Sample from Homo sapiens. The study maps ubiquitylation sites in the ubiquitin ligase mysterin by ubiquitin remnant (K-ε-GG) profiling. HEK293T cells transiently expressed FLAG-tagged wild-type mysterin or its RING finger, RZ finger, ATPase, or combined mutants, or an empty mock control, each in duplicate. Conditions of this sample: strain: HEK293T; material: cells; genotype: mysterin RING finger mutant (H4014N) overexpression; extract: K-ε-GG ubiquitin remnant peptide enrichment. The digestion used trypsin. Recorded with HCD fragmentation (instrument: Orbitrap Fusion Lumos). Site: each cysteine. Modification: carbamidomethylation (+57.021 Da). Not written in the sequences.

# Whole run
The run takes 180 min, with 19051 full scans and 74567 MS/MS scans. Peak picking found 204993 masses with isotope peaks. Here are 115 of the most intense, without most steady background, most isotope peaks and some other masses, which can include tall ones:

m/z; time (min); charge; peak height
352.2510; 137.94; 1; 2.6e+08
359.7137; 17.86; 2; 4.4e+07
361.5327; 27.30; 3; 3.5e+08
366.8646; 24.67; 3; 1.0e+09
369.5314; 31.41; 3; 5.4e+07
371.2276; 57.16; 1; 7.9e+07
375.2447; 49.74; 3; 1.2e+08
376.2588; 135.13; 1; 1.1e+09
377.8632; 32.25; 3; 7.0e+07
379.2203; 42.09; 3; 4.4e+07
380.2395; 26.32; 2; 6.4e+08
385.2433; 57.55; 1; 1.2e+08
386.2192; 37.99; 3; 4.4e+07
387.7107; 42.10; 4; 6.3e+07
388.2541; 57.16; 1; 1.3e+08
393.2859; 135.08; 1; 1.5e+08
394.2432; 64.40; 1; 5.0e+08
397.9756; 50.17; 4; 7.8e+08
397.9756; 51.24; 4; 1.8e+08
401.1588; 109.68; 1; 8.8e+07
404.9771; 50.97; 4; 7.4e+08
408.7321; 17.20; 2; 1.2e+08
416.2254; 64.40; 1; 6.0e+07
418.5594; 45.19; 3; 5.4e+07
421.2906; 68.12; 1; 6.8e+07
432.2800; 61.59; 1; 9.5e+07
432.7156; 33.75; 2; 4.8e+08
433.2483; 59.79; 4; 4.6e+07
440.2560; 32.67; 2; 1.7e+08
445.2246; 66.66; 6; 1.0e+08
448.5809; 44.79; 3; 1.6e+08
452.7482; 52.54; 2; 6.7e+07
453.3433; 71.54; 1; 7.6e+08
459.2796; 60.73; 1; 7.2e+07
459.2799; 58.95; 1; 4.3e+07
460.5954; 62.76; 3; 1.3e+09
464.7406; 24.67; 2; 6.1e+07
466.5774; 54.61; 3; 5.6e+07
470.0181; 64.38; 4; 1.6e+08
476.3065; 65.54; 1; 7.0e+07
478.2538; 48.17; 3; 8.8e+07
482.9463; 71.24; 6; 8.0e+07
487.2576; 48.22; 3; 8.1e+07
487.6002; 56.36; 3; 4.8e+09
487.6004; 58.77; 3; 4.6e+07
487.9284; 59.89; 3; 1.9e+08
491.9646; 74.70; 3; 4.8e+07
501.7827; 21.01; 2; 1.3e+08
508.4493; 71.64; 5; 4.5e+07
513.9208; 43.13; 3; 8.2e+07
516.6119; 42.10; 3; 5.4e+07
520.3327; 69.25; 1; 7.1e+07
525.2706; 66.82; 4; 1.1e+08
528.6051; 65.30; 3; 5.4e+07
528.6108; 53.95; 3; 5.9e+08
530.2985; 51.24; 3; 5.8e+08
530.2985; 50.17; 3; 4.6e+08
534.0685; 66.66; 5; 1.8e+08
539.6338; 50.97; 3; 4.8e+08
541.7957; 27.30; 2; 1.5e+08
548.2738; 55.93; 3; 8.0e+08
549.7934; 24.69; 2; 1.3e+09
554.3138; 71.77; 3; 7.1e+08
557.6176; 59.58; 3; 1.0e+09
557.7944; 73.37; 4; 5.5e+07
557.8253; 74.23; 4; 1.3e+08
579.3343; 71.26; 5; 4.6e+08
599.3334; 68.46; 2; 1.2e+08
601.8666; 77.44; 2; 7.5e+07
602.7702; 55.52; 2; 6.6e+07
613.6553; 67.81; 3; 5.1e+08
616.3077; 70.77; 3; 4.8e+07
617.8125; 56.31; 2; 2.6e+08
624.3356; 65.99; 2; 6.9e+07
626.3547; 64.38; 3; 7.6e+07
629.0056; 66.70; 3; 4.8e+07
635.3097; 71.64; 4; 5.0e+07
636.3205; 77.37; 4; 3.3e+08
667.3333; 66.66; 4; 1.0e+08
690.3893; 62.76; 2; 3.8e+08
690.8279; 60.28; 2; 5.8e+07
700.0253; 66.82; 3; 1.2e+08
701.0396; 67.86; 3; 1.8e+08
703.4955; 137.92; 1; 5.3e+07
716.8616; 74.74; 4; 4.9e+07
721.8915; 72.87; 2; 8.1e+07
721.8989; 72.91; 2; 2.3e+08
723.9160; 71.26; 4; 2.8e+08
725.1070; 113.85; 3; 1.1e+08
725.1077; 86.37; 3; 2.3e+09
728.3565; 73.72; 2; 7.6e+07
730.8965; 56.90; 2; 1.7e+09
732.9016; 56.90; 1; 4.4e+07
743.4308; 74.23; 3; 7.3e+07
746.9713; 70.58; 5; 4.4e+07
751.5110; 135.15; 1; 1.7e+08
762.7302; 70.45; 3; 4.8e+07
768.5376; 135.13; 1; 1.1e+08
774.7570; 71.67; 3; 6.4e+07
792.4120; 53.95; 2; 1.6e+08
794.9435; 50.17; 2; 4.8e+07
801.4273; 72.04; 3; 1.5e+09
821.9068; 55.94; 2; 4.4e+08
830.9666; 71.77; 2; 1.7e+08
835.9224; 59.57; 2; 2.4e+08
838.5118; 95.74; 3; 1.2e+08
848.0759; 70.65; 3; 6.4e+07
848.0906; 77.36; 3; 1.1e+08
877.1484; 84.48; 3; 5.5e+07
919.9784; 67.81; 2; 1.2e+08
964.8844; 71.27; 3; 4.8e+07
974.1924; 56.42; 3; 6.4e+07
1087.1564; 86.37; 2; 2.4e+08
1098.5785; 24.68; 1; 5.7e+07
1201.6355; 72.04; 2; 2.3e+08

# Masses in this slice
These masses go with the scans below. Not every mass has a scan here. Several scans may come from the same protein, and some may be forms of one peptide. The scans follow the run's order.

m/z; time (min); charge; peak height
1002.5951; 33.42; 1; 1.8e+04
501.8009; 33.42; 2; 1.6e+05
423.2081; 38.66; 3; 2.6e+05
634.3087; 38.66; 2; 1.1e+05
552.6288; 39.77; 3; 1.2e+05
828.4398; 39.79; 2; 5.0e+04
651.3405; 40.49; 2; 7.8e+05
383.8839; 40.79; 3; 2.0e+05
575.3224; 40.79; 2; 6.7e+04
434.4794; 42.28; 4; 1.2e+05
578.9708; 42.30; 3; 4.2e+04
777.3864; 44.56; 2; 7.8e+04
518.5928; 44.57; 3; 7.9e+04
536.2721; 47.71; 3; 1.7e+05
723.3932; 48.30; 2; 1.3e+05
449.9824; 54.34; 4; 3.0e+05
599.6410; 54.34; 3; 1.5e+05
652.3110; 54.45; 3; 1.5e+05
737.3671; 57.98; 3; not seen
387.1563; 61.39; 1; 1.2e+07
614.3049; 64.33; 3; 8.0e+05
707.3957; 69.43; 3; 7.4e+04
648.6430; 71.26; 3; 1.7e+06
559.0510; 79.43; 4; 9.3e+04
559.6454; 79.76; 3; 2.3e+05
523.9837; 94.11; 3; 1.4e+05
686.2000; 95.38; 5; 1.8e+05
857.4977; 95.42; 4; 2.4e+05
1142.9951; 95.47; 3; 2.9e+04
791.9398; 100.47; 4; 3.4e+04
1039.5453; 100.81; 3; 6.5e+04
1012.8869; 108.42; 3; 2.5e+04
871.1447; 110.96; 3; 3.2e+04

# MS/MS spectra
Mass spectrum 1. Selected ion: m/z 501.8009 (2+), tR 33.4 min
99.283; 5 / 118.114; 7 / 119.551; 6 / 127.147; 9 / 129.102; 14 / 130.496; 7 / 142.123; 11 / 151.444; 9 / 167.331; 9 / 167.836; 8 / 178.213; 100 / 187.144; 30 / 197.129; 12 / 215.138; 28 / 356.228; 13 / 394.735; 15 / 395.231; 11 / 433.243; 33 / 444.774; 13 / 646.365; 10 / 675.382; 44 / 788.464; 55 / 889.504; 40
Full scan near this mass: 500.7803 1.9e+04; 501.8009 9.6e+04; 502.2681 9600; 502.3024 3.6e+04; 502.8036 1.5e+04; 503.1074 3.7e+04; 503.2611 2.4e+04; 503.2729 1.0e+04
Peaks accounted for:
mz,ion
433.243,y4
675.382,y5 +K[GG]
788.464,y6 +L
394.735,y6(2+)
889.504,y7 +T
215.138,b2 +LT
129.102,y1-18
197.129,b2-18
187.144,a2
356.228,internal LK[GG]
Match: LTLK[GG]GTQK
Confidence in the match: 99%
Other possibilities: none in contention

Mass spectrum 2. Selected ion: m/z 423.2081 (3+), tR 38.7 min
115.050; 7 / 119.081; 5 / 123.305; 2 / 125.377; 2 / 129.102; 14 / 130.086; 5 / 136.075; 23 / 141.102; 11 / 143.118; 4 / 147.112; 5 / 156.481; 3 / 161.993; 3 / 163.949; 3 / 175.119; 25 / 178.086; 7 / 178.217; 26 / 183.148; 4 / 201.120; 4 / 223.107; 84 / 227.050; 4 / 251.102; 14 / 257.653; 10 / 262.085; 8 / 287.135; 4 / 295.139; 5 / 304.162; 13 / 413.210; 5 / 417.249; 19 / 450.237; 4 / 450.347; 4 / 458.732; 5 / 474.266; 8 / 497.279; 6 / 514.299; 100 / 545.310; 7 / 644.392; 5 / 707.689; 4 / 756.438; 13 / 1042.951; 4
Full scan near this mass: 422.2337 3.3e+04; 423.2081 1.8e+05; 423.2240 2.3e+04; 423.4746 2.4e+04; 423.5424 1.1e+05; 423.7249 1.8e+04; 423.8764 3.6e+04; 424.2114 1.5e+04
Peaks accounted for:
mz,ion
175.119,y1 +R
304.162,y2 +E
417.249,y3 +L
514.299,y4 +P
257.653,y4(2+)
756.438,y5 +K[GG]
458.732,y6(2+) +C
251.102,b2 +SY
287.135,y2-17
497.279,y4-17
223.107,a2
262.085,internal TC
136.075,imm(Y)
Match: SYTCK[GG]PLER
Confidence in the match: 99%
Other possibilities: none in contention

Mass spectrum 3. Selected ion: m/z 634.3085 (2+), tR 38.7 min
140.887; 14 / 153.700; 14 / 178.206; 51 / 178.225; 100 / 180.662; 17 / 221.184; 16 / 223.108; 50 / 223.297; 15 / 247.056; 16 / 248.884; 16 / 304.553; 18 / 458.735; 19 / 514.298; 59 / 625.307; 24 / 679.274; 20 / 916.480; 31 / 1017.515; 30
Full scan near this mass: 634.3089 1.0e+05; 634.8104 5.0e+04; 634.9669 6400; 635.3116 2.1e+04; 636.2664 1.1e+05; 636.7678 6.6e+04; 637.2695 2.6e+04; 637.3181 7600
Peaks accounted for:
mz,ion
514.298,y4
916.480,y6 +CK[GG]
458.735,y6(2+)
1017.515,y7 +T
223.108,a2
625.307,parent-18(2+)
Match: SYTCK[GG]PLER
Confidence in the match: 90%
Other possibilities: none in contention

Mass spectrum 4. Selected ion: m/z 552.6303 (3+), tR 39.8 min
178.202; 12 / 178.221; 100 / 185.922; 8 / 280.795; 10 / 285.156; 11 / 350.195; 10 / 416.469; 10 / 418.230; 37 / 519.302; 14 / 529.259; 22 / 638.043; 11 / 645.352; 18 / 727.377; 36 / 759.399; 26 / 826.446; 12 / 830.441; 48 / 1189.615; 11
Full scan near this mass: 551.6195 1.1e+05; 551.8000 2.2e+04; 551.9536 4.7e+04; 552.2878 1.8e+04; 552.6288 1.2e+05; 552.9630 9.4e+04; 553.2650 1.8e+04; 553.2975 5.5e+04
Peaks accounted for:
mz,ion
418.230,y4
645.352,y6 +VQ
759.399,y7 +N
830.441,y8 +A
727.377,b5
826.446,b6 +V
529.259,y5-17
285.156,internal VAN
Match: LK[GG]QNEVANVQPSSK
Confidence in the match: 90%
Other possibilities: none in contention

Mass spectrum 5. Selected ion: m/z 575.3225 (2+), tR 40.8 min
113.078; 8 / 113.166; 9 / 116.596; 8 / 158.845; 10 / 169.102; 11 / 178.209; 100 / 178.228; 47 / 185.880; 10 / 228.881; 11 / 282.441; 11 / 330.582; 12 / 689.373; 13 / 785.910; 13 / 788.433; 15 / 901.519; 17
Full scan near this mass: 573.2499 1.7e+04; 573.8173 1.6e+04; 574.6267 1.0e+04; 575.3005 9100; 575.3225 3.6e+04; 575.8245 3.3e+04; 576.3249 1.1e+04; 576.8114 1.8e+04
Peaks accounted for:
mz,ion
689.373,y5
788.433,y6 +V
901.519,y7 +L
Match: TFLVSGK[GG]QR
Confidence in the match: 90%
Other possibilities: none in contention

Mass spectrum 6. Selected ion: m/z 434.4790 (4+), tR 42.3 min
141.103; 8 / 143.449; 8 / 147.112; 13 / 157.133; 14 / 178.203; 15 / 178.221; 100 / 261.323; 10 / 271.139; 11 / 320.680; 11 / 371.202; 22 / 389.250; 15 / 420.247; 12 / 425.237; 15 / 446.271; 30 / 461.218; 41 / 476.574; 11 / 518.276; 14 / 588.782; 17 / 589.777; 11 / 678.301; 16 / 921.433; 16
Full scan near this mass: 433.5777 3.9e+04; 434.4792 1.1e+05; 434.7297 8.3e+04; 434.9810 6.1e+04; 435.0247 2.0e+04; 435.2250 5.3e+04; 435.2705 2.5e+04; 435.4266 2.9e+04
Peaks accounted for:
mz,ion
147.112,y1 +K
389.250,y2 +K[GG]
446.271,y3 +G
371.202,b3 +RVD
518.276,b4 +F
678.301,b5 +C
921.433,b7 +KD
461.218,b7(2+)
588.782,b10(2+) +PSA
Match: RVDFCKDPSAIGK[GG]K
Confidence in the match: 98%
Other possibilities: none in contention

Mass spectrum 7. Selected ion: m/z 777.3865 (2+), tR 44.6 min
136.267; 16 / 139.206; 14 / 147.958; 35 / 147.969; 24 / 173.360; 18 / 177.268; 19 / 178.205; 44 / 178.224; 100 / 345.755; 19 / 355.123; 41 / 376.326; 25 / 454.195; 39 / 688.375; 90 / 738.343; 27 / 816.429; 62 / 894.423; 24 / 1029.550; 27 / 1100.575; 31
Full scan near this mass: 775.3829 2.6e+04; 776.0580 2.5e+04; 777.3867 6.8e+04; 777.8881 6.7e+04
Peaks accounted for:
mz,ion
688.375,y5
816.429,y6 +Q
1029.550,y8 +NV
1100.575,y9 +A
355.123,b3 +[Gln->pyro-Glu]-QNE
454.195,b4 +V
738.343,b7 +ANV
Match: [Gln->pyro-Glu]-QNEVANVQPSSK[GG]R
Confidence in the match: 90%
Other possibilities: none in contention

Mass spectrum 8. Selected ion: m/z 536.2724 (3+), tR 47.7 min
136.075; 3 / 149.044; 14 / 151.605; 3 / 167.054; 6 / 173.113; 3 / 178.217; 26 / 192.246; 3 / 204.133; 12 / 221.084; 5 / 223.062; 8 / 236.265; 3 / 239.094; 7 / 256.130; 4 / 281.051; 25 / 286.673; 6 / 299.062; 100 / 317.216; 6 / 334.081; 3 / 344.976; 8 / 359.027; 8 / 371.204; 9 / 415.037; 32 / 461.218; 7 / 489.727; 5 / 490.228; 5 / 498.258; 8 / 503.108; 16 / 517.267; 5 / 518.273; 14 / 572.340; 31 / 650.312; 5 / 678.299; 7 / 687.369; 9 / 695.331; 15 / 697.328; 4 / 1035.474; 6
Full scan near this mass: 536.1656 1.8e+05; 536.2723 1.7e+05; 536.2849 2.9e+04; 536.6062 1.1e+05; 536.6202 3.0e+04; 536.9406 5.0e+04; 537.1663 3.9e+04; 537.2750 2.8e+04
Against scan 6, the neutral mass is about 128.09 Da lighter. Shared peaks include that scan's b3, b4 and b5.
Peaks accounted for:
mz,ion
204.133,y2 +GK
317.216,y3 +I
572.340,y6 +PSA
286.673,y6(2+)
687.369,y7 +D
371.204,b3 +RVD
518.273,b4 +F
678.299,b5 +C
1035.474,b7 +K[GG]D
650.312,a5
256.130,internal PSA
Match: RVDFCK[GG]DPSAIGK
Confidence in the match: 99%
Other possibilities: none in contention

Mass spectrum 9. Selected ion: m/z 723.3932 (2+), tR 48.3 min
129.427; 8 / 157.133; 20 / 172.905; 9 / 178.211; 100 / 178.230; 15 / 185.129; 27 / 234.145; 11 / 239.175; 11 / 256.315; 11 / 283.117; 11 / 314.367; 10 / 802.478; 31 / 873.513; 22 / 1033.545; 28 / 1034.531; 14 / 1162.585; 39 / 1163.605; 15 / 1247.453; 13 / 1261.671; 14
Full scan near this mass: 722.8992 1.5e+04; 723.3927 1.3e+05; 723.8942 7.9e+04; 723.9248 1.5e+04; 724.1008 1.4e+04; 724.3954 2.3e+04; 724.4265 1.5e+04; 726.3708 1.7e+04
Peaks accounted for:
mz,ion
234.145,y2 +SK
802.478,y7
873.513,y8 +A
1033.545,y9 +C
1162.585,y10 +E
1261.671,y11 +V
185.129,b2 +AI
157.133,a2
Match: AIVECAGGK[GG]VLSK
Confidence in the match: 98%
Other possibilities: none in contention

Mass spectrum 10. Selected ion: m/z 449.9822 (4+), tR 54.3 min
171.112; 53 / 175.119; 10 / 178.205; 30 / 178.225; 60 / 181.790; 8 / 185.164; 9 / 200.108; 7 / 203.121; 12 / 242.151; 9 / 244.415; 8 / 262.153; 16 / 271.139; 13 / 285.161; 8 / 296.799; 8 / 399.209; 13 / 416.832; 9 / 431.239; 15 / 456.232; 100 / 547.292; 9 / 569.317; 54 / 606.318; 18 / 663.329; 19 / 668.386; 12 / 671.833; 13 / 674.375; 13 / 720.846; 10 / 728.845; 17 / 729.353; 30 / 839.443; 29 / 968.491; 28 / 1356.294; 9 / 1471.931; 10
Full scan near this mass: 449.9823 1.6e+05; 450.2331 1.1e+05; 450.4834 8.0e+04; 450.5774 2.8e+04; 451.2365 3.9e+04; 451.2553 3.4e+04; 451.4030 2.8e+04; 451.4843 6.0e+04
Peaks accounted for:
mz,ion
175.119,y1 +R
262.153,y2 +S
399.209,y3 +H
200.108,y3(2+)
456.232,y4 +G
569.317,y5 +L
285.161,y5(2+)
668.386,y6 +V
839.443,y8 +GN
968.491,y9 +E
663.329,y11(2+) +DK[GG]
728.845,y12(2+) +M
171.112,b2 +GI
242.151,b3 +A
271.139,internal GNV
Match: GIAVMDK[GG]EGNVLGHSR
Confidence in the match: 99%
Other possibilities: none in contention

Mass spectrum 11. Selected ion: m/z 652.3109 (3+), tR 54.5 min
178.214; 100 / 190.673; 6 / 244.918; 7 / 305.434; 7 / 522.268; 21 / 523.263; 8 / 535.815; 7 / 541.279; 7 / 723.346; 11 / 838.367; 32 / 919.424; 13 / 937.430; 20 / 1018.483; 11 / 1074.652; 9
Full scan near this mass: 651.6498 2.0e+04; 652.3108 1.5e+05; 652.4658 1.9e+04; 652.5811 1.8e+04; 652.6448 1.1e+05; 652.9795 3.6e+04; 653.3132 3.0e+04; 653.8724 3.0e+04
Peaks accounted for:
mz,ion
522.268,y4
723.346,y6 +SN
838.367,y7 +D
937.430,y8 +V
919.424,b7
1018.483,b8 +V
Match: IEK[GG]MSSEVVDSNPYSR
Confidence in the match: 90%
Other possibilities: none in contention

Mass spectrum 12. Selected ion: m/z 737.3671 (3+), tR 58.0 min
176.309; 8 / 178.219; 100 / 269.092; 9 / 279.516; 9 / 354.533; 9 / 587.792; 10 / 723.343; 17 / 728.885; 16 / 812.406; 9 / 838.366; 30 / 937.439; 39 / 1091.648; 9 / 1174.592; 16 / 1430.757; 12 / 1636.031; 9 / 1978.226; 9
Against scan 11, this peptide measures about 255.17 Da heavier. Recurring here: that scan's y6, y7 and y8. Moved by the same mass: scan 11's b7 to 1174.592 (b9 here).
Peaks accounted for:
mz,ion
723.343,y6
838.366,y7 +D
937.439,y8 +V
1174.592,b9
587.792,b9(2+)
Match: VRIEK[GG]MSSEVVDSNPYSR
Confidence in the match: 60%
Other possibilities: anything else (confidence 40%)

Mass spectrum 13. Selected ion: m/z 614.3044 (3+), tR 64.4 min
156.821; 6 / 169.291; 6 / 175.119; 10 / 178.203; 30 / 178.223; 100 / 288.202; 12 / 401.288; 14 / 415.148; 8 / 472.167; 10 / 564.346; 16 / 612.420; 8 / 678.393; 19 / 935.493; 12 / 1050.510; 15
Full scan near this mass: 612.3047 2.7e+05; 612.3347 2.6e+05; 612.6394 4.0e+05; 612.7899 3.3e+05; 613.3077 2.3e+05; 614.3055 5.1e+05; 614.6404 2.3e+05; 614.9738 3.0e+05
Peaks accounted for:
mz,ion
175.119,y1 +R
288.202,y2 +L
401.288,y3 +I
564.346,y4 +Y
678.393,y5 +N
935.493,y7 +EQ
1050.510,y8 +D
Match: CQK[GG]FIDEQNYILR
Confidence in the match: 99%
Other possibilities: none in contention

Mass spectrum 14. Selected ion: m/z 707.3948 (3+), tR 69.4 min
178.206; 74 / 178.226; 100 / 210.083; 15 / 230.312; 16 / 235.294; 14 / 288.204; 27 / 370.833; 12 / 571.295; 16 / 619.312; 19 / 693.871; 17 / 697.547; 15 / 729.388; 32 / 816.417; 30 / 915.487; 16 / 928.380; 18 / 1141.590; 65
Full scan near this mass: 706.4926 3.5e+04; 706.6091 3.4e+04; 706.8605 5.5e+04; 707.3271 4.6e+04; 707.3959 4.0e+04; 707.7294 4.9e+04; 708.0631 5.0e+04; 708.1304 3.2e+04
Peaks accounted for:
mz,ion
288.204,y2 +IR
729.388,y6
816.417,y7 +S
915.487,y8 +V
1141.590,y10 +PE
571.295,y10(2+)
Match: VPLSVQLK[GG]PEVSPTQDIR
Confidence in the match: 90%
Other possibilities: none in contention

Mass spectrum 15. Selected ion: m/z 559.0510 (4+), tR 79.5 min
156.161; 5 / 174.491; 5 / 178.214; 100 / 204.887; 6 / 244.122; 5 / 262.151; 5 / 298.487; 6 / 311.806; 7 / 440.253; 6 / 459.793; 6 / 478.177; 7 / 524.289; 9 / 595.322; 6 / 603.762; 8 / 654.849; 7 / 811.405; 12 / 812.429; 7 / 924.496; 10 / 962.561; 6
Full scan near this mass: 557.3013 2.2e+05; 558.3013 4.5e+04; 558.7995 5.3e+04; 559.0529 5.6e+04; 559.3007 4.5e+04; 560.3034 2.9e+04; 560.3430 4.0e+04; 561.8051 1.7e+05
Peaks accounted for:
mz,ion
262.151,y2 +SR
524.289,y4 +YV
595.322,y5 +A
654.849,y10(2+)
811.405,b7
924.496,b8 +L
Match: VFHIANELLQTEK[GG]AYVSR at M+1
Confidence in the match: 90%
Other possibilities: none in contention

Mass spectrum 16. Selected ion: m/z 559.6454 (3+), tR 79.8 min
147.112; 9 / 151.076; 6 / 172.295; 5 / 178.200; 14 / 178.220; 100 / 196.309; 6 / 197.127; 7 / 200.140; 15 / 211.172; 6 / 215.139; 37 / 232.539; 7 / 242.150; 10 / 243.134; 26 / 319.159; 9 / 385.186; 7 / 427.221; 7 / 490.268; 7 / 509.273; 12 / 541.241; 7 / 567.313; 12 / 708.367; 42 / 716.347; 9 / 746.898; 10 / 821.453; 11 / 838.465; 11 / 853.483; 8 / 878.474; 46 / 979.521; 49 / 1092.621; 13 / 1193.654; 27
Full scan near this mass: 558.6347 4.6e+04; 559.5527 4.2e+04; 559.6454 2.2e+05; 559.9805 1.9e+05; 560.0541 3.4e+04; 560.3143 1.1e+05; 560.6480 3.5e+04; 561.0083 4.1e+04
Peaks accounted for:
mz,ion
147.112,y1 +K
319.159,y3 +GD
708.367,y5 +FK[GG]
821.453,y6 +L
878.474,y7 +G
979.521,y8 +T
490.268,y8(2+)
1193.654,y10 +TL
243.134,b2 +IE
567.313,b5-18
838.465,b8-18
215.139,a2
242.150,internal IQ
Match: IEIQTLTGLFK[GG]GDK
Confidence in the match: 99%
Other possibilities: none in contention

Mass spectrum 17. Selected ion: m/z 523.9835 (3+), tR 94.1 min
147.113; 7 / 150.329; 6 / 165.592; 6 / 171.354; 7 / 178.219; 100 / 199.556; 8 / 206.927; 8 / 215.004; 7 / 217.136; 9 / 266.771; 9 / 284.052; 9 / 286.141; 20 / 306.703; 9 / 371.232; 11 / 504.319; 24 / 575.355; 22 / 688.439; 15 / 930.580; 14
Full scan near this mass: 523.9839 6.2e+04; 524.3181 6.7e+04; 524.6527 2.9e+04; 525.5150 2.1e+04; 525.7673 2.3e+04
Peaks accounted for:
mz,ion
147.113,y1 +K
504.319,y4 +PFL
575.355,y5 +A
688.439,y6 +L
930.580,y7 +K[GG]
286.141,b3 +IGD
Match: IGDILQK[GG]LAPFLK
Confidence in the match: 95%
Other possibilities: LGDILQK[GG]LAPFLK (confidence 5%)
The sequence fits with Ile and with Leu.

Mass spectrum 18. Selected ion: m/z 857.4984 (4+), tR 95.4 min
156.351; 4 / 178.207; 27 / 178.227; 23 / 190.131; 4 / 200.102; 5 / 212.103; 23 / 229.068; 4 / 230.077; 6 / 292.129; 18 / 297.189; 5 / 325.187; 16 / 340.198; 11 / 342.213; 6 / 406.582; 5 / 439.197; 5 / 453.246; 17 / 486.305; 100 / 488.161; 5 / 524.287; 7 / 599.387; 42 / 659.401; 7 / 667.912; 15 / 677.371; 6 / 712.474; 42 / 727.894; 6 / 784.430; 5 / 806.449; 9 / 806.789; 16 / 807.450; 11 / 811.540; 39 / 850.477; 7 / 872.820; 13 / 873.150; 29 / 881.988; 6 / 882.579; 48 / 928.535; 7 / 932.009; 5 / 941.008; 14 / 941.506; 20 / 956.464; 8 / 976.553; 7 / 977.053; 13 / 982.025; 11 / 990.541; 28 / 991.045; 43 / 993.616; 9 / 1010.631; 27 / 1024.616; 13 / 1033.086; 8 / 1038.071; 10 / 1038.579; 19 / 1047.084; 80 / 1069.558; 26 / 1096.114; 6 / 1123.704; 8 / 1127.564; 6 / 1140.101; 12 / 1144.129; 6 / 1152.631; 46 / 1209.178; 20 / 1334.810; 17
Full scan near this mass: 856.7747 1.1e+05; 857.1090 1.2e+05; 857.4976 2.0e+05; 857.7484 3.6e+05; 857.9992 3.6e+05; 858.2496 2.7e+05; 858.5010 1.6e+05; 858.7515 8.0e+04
Peaks accounted for:
mz,ion
486.305,y3 +PK[GG]K
599.387,y4 +L
712.474,y5 +L
811.540,y6 +V
882.579,y7 +A
1010.631,y8 +Q
1123.704,y9 +I
1334.810,y11 +PN
667.912,y11(2+)
230.077,b2 +ND
488.161,b4 +EE
956.464,b8
1069.558,b9 +L
677.371,b12(2+) +GKV
727.894,b13(2+) +T
784.430,b14(2+) +I
941.008,b18(2+)
990.541,b19(2+) +V
1047.084,b20(2+) +L
1152.631,b22(2+) +PN
1209.178,b23(2+) +I
806.449,b23(3+)
872.820,b25(3+) +QA
993.616,y8-17
659.401,y11-17(2+)
932.009,b18-18(2+)
982.025,b19-17(2+)
1038.071,b20-18(2+)
1038.579,b20-17(2+)
1144.129,b22-17(2+)
200.102,internal AQ
212.103,internal PN
325.187,internal LPN
340.198,internal PK[GG]
453.246,internal PNIQ
806.789,b23(3+) M+1
873.150,b25(3+) M+1
941.506,b18(2+) M+1
991.045,b19(2+) M+1
Match: NDEELNKLLGKVTIAQGGVLPNIQAVLLPK[GG]K
Confidence in the match: 98%
Other possibilities: none in contention

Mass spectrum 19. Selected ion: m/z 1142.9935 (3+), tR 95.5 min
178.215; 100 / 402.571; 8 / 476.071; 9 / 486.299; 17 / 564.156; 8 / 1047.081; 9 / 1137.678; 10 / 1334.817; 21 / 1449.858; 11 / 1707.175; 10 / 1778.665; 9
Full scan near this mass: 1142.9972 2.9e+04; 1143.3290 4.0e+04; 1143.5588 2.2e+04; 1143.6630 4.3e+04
The same neutral mass as scan 18, at another charge and at about the same time. Shared peaks include scan 18's b20(2+), y3 and y11.
Peaks accounted for:
mz,ion
486.299,y3 +PK[GG]K
1334.817,y11
1047.081,b20(2+)
Match: NDEELNKLLGKVTIAQGGVLPNIQAVLLPK[GG]K
Confidence in the match: 55%
Other possibilities: NDEELNKLLGKVTIAQGGVLPNIQAVLLPKK[GG] (confidence 5%); anything else (confidence 40%)
The site of the modification is ambiguous.

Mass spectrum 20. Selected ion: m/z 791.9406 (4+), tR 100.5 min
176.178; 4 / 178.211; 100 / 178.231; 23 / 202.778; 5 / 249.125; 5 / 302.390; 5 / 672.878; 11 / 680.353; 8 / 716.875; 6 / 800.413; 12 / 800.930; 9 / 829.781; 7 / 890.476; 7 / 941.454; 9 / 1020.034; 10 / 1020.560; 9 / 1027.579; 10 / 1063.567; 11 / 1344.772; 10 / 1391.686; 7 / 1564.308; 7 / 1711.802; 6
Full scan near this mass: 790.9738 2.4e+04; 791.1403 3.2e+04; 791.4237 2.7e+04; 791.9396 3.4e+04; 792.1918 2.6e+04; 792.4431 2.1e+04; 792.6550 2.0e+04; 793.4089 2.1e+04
Peaks accounted for:
mz,ion
1344.772,y10
672.878,y10(2+)
1020.034,y16(2+)
1027.579,b9
Match: KLTPELTPFVLFTGFEPVQVQQYIK[GG]K
Confidence in the match: 55%
Other possibilities: KLTPELTPFVLFTGFEPVQVQQYIKK[GG] (confidence 5%); anything else (confidence 40%)
The site of the modification is ambiguous.

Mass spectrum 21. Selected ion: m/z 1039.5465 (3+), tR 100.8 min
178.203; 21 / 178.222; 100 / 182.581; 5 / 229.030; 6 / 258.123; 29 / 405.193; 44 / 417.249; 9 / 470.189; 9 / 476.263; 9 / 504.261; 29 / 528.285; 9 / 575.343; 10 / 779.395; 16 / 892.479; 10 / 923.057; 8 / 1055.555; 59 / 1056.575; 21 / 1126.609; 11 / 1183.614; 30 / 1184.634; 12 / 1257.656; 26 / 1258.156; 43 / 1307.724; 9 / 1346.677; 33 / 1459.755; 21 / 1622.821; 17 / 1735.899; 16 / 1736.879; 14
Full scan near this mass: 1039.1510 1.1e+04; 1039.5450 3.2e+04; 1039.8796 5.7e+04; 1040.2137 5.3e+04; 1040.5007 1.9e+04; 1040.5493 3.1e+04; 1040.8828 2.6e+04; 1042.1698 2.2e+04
Peaks accounted for:
mz,ion
1055.555,y8
528.285,y8(2+)
1126.609,y9 +A
1183.614,y10 +G
1346.677,y11 +Y
1459.755,y12 +I
1622.821,y13 +Y
1735.899,y14 +L
1257.656,y21(2+)
258.123,b2 +AW
405.193,b3 +F
504.261,b4 +V
476.263,a4
470.189,internal PENE
1258.156,y21(2+) M+1
Match: AWFVVPENEPLVLYIYGAPQDVK[GG]AQR
Confidence in the match: 90%
Other possibilities: none in contention

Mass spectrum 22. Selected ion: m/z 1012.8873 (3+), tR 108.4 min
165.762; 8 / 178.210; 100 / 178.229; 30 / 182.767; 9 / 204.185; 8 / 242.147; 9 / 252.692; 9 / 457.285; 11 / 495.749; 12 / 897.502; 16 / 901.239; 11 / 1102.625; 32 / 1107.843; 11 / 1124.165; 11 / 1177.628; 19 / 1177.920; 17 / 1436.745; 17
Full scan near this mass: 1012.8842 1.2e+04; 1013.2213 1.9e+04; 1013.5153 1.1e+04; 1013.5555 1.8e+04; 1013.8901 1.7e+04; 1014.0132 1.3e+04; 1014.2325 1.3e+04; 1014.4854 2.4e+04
Peaks accounted for:
mz,ion
1102.625,y9
1177.628,y20(2+)
457.285,b3 +K[GG]LT
897.502,b7
1436.745,b24-18(2+)
Match: K[GG]LTPELTPFVLFTGFEPVQVQQYIK
Confidence in the match: 60%
Other possibilities: anything else (confidence 40%)

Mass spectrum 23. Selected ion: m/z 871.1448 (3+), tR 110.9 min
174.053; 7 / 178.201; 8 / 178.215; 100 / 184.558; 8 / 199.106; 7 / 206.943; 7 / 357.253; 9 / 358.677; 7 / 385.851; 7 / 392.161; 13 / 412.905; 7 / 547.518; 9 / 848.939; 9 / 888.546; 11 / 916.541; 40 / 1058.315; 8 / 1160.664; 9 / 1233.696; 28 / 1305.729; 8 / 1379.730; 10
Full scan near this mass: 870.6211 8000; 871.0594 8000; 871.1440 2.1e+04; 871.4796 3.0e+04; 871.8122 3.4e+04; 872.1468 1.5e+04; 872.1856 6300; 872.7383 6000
Peaks accounted for:
mz,ion
357.253,y3 +PLK
1233.696,y11
916.541,b8
1160.664,b10 +PF
888.546,a8
392.161,internal PFM[Oxidation]
Match: LFRPAAFLPFM[Oxidation]APTVFLSMTPLK
Confidence in the match: 60%
Other possibilities: anything else (confidence 40%)

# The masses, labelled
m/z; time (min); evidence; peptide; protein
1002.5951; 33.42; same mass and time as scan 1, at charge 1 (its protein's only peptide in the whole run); LTLK[GG]GTQK; GOSR2 (rests on one peptide)
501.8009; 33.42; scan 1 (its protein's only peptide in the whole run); LTLK[GG]GTQK; GOSR2 (rests on one peptide)
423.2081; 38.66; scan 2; SYTCK[GG]PLER; SFXN4
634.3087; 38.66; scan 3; SYTCK[GG]PLER; SFXN4
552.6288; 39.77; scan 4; LK[GG]QNEVANVQPSSK; PAXIP1
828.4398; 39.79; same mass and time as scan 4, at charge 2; LK[GG]QNEVANVQPSSK; PAXIP1
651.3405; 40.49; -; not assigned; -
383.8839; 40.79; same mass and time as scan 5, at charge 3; TFLVSGK[GG]QR; FGD1
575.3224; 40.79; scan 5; TFLVSGK[GG]QR; FGD1
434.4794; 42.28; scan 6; RVDFCKDPSAIGK[GG]K; CASP6
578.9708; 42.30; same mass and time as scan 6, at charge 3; RVDFCKDPSAIGK[GG]K; CASP6
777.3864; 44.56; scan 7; [Gln->pyro-Glu]-QNEVANVQPSSK[GG]R; PAXIP1
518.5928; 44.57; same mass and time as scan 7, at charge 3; [Gln->pyro-Glu]-QNEVANVQPSSK[GG]R; PAXIP1
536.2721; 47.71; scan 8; RVDFCK[GG]DPSAIGK; CASP6
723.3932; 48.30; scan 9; AIVECAGGK[GG]VLSK; PAXIP1
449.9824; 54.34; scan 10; GIAVMDK[GG]EGNVLGHSR; SFXN4
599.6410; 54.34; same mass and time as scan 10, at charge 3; GIAVMDK[GG]EGNVLGHSR; SFXN4
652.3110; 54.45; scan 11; IEK[GG]MSSEVVDSNPYSR; UBA5
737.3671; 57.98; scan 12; VRIEK[GG]MSSEVVDSNPYSR (uncertain); UBA5, if the peptide is right
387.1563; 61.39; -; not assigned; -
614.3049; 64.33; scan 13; CQK[GG]FIDEQNYILR; PAXIP1
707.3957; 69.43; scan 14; VPLSVQLK[GG]PEVSPTQDIR; RBCK1
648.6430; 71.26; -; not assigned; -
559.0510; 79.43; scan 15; VFHIANELLQTEK[GG]AYVSR at M+1; FGD1
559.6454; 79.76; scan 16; IEIQTLTGLFK[GG]GDK; CASP6
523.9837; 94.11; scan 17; IGDILQK[GG]LAPFLK; FGD1 (or a close relative)
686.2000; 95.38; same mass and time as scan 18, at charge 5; NDEELNKLLGKVTIAQGGVLPNIQAVLLPK[GG]K; H2AC7 (or a close relative)
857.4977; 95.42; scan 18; NDEELNKLLGKVTIAQGGVLPNIQAVLLPK[GG]K; H2AC7 (or a close relative)
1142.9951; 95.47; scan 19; NDEELNKLLGKVTIAQGGVLPNIQAVLLPK[GG]K (uncertain); H2AC7 (or a close relative), if the peptide is right
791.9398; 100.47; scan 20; KLTPELTPFVLFTGFEPVQVQQYIK[GG]K (uncertain); PAXIP1, if the peptide is right
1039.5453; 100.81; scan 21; AWFVVPENEPLVLYIYGAPQDVK[GG]AQR; FGD1
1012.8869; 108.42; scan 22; K[GG]LTPELTPFVLFTGFEPVQVQQYIK (uncertain); PAXIP1, if the peptide is right
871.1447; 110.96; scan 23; LFRPAAFLPFM[Oxidation]APTVFLSMTPLK (uncertain); SFXN4, if the peptide is right

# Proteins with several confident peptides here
- Scans 2, 3 and 10: 2 peptides of Sideroflexin-4 (SFXN4, Q6P4A7). These scans cover residues 156-164 and 224-239 of its 337 residues. Scan 23 may belong here too.
- Scans 4, 7, 9 and 13: 4 peptides of PAX-interacting protein 1 (PAXIP1, Q6ZW49). These scans cover residues 834-848, 936-948 and 993-1005 of its 1069 residues. Scans 20 and 22 may belong here too.
- Scans 5, 15, 17 and 21: 4 peptides of FYVE, RhoGEF and PH domain-containing protein 1 (FGD1, P98174). These scans cover residues 374-391, 453-465, 657-665 and 841-866 of its 961 residues. 1 of the peptides could also come from a close relative.
- Scans 6, 8 and 16: 3 peptides of Caspase-6 (CASP6, P55212). These scans cover residues 134-147 and 260-273 of its 293 residues.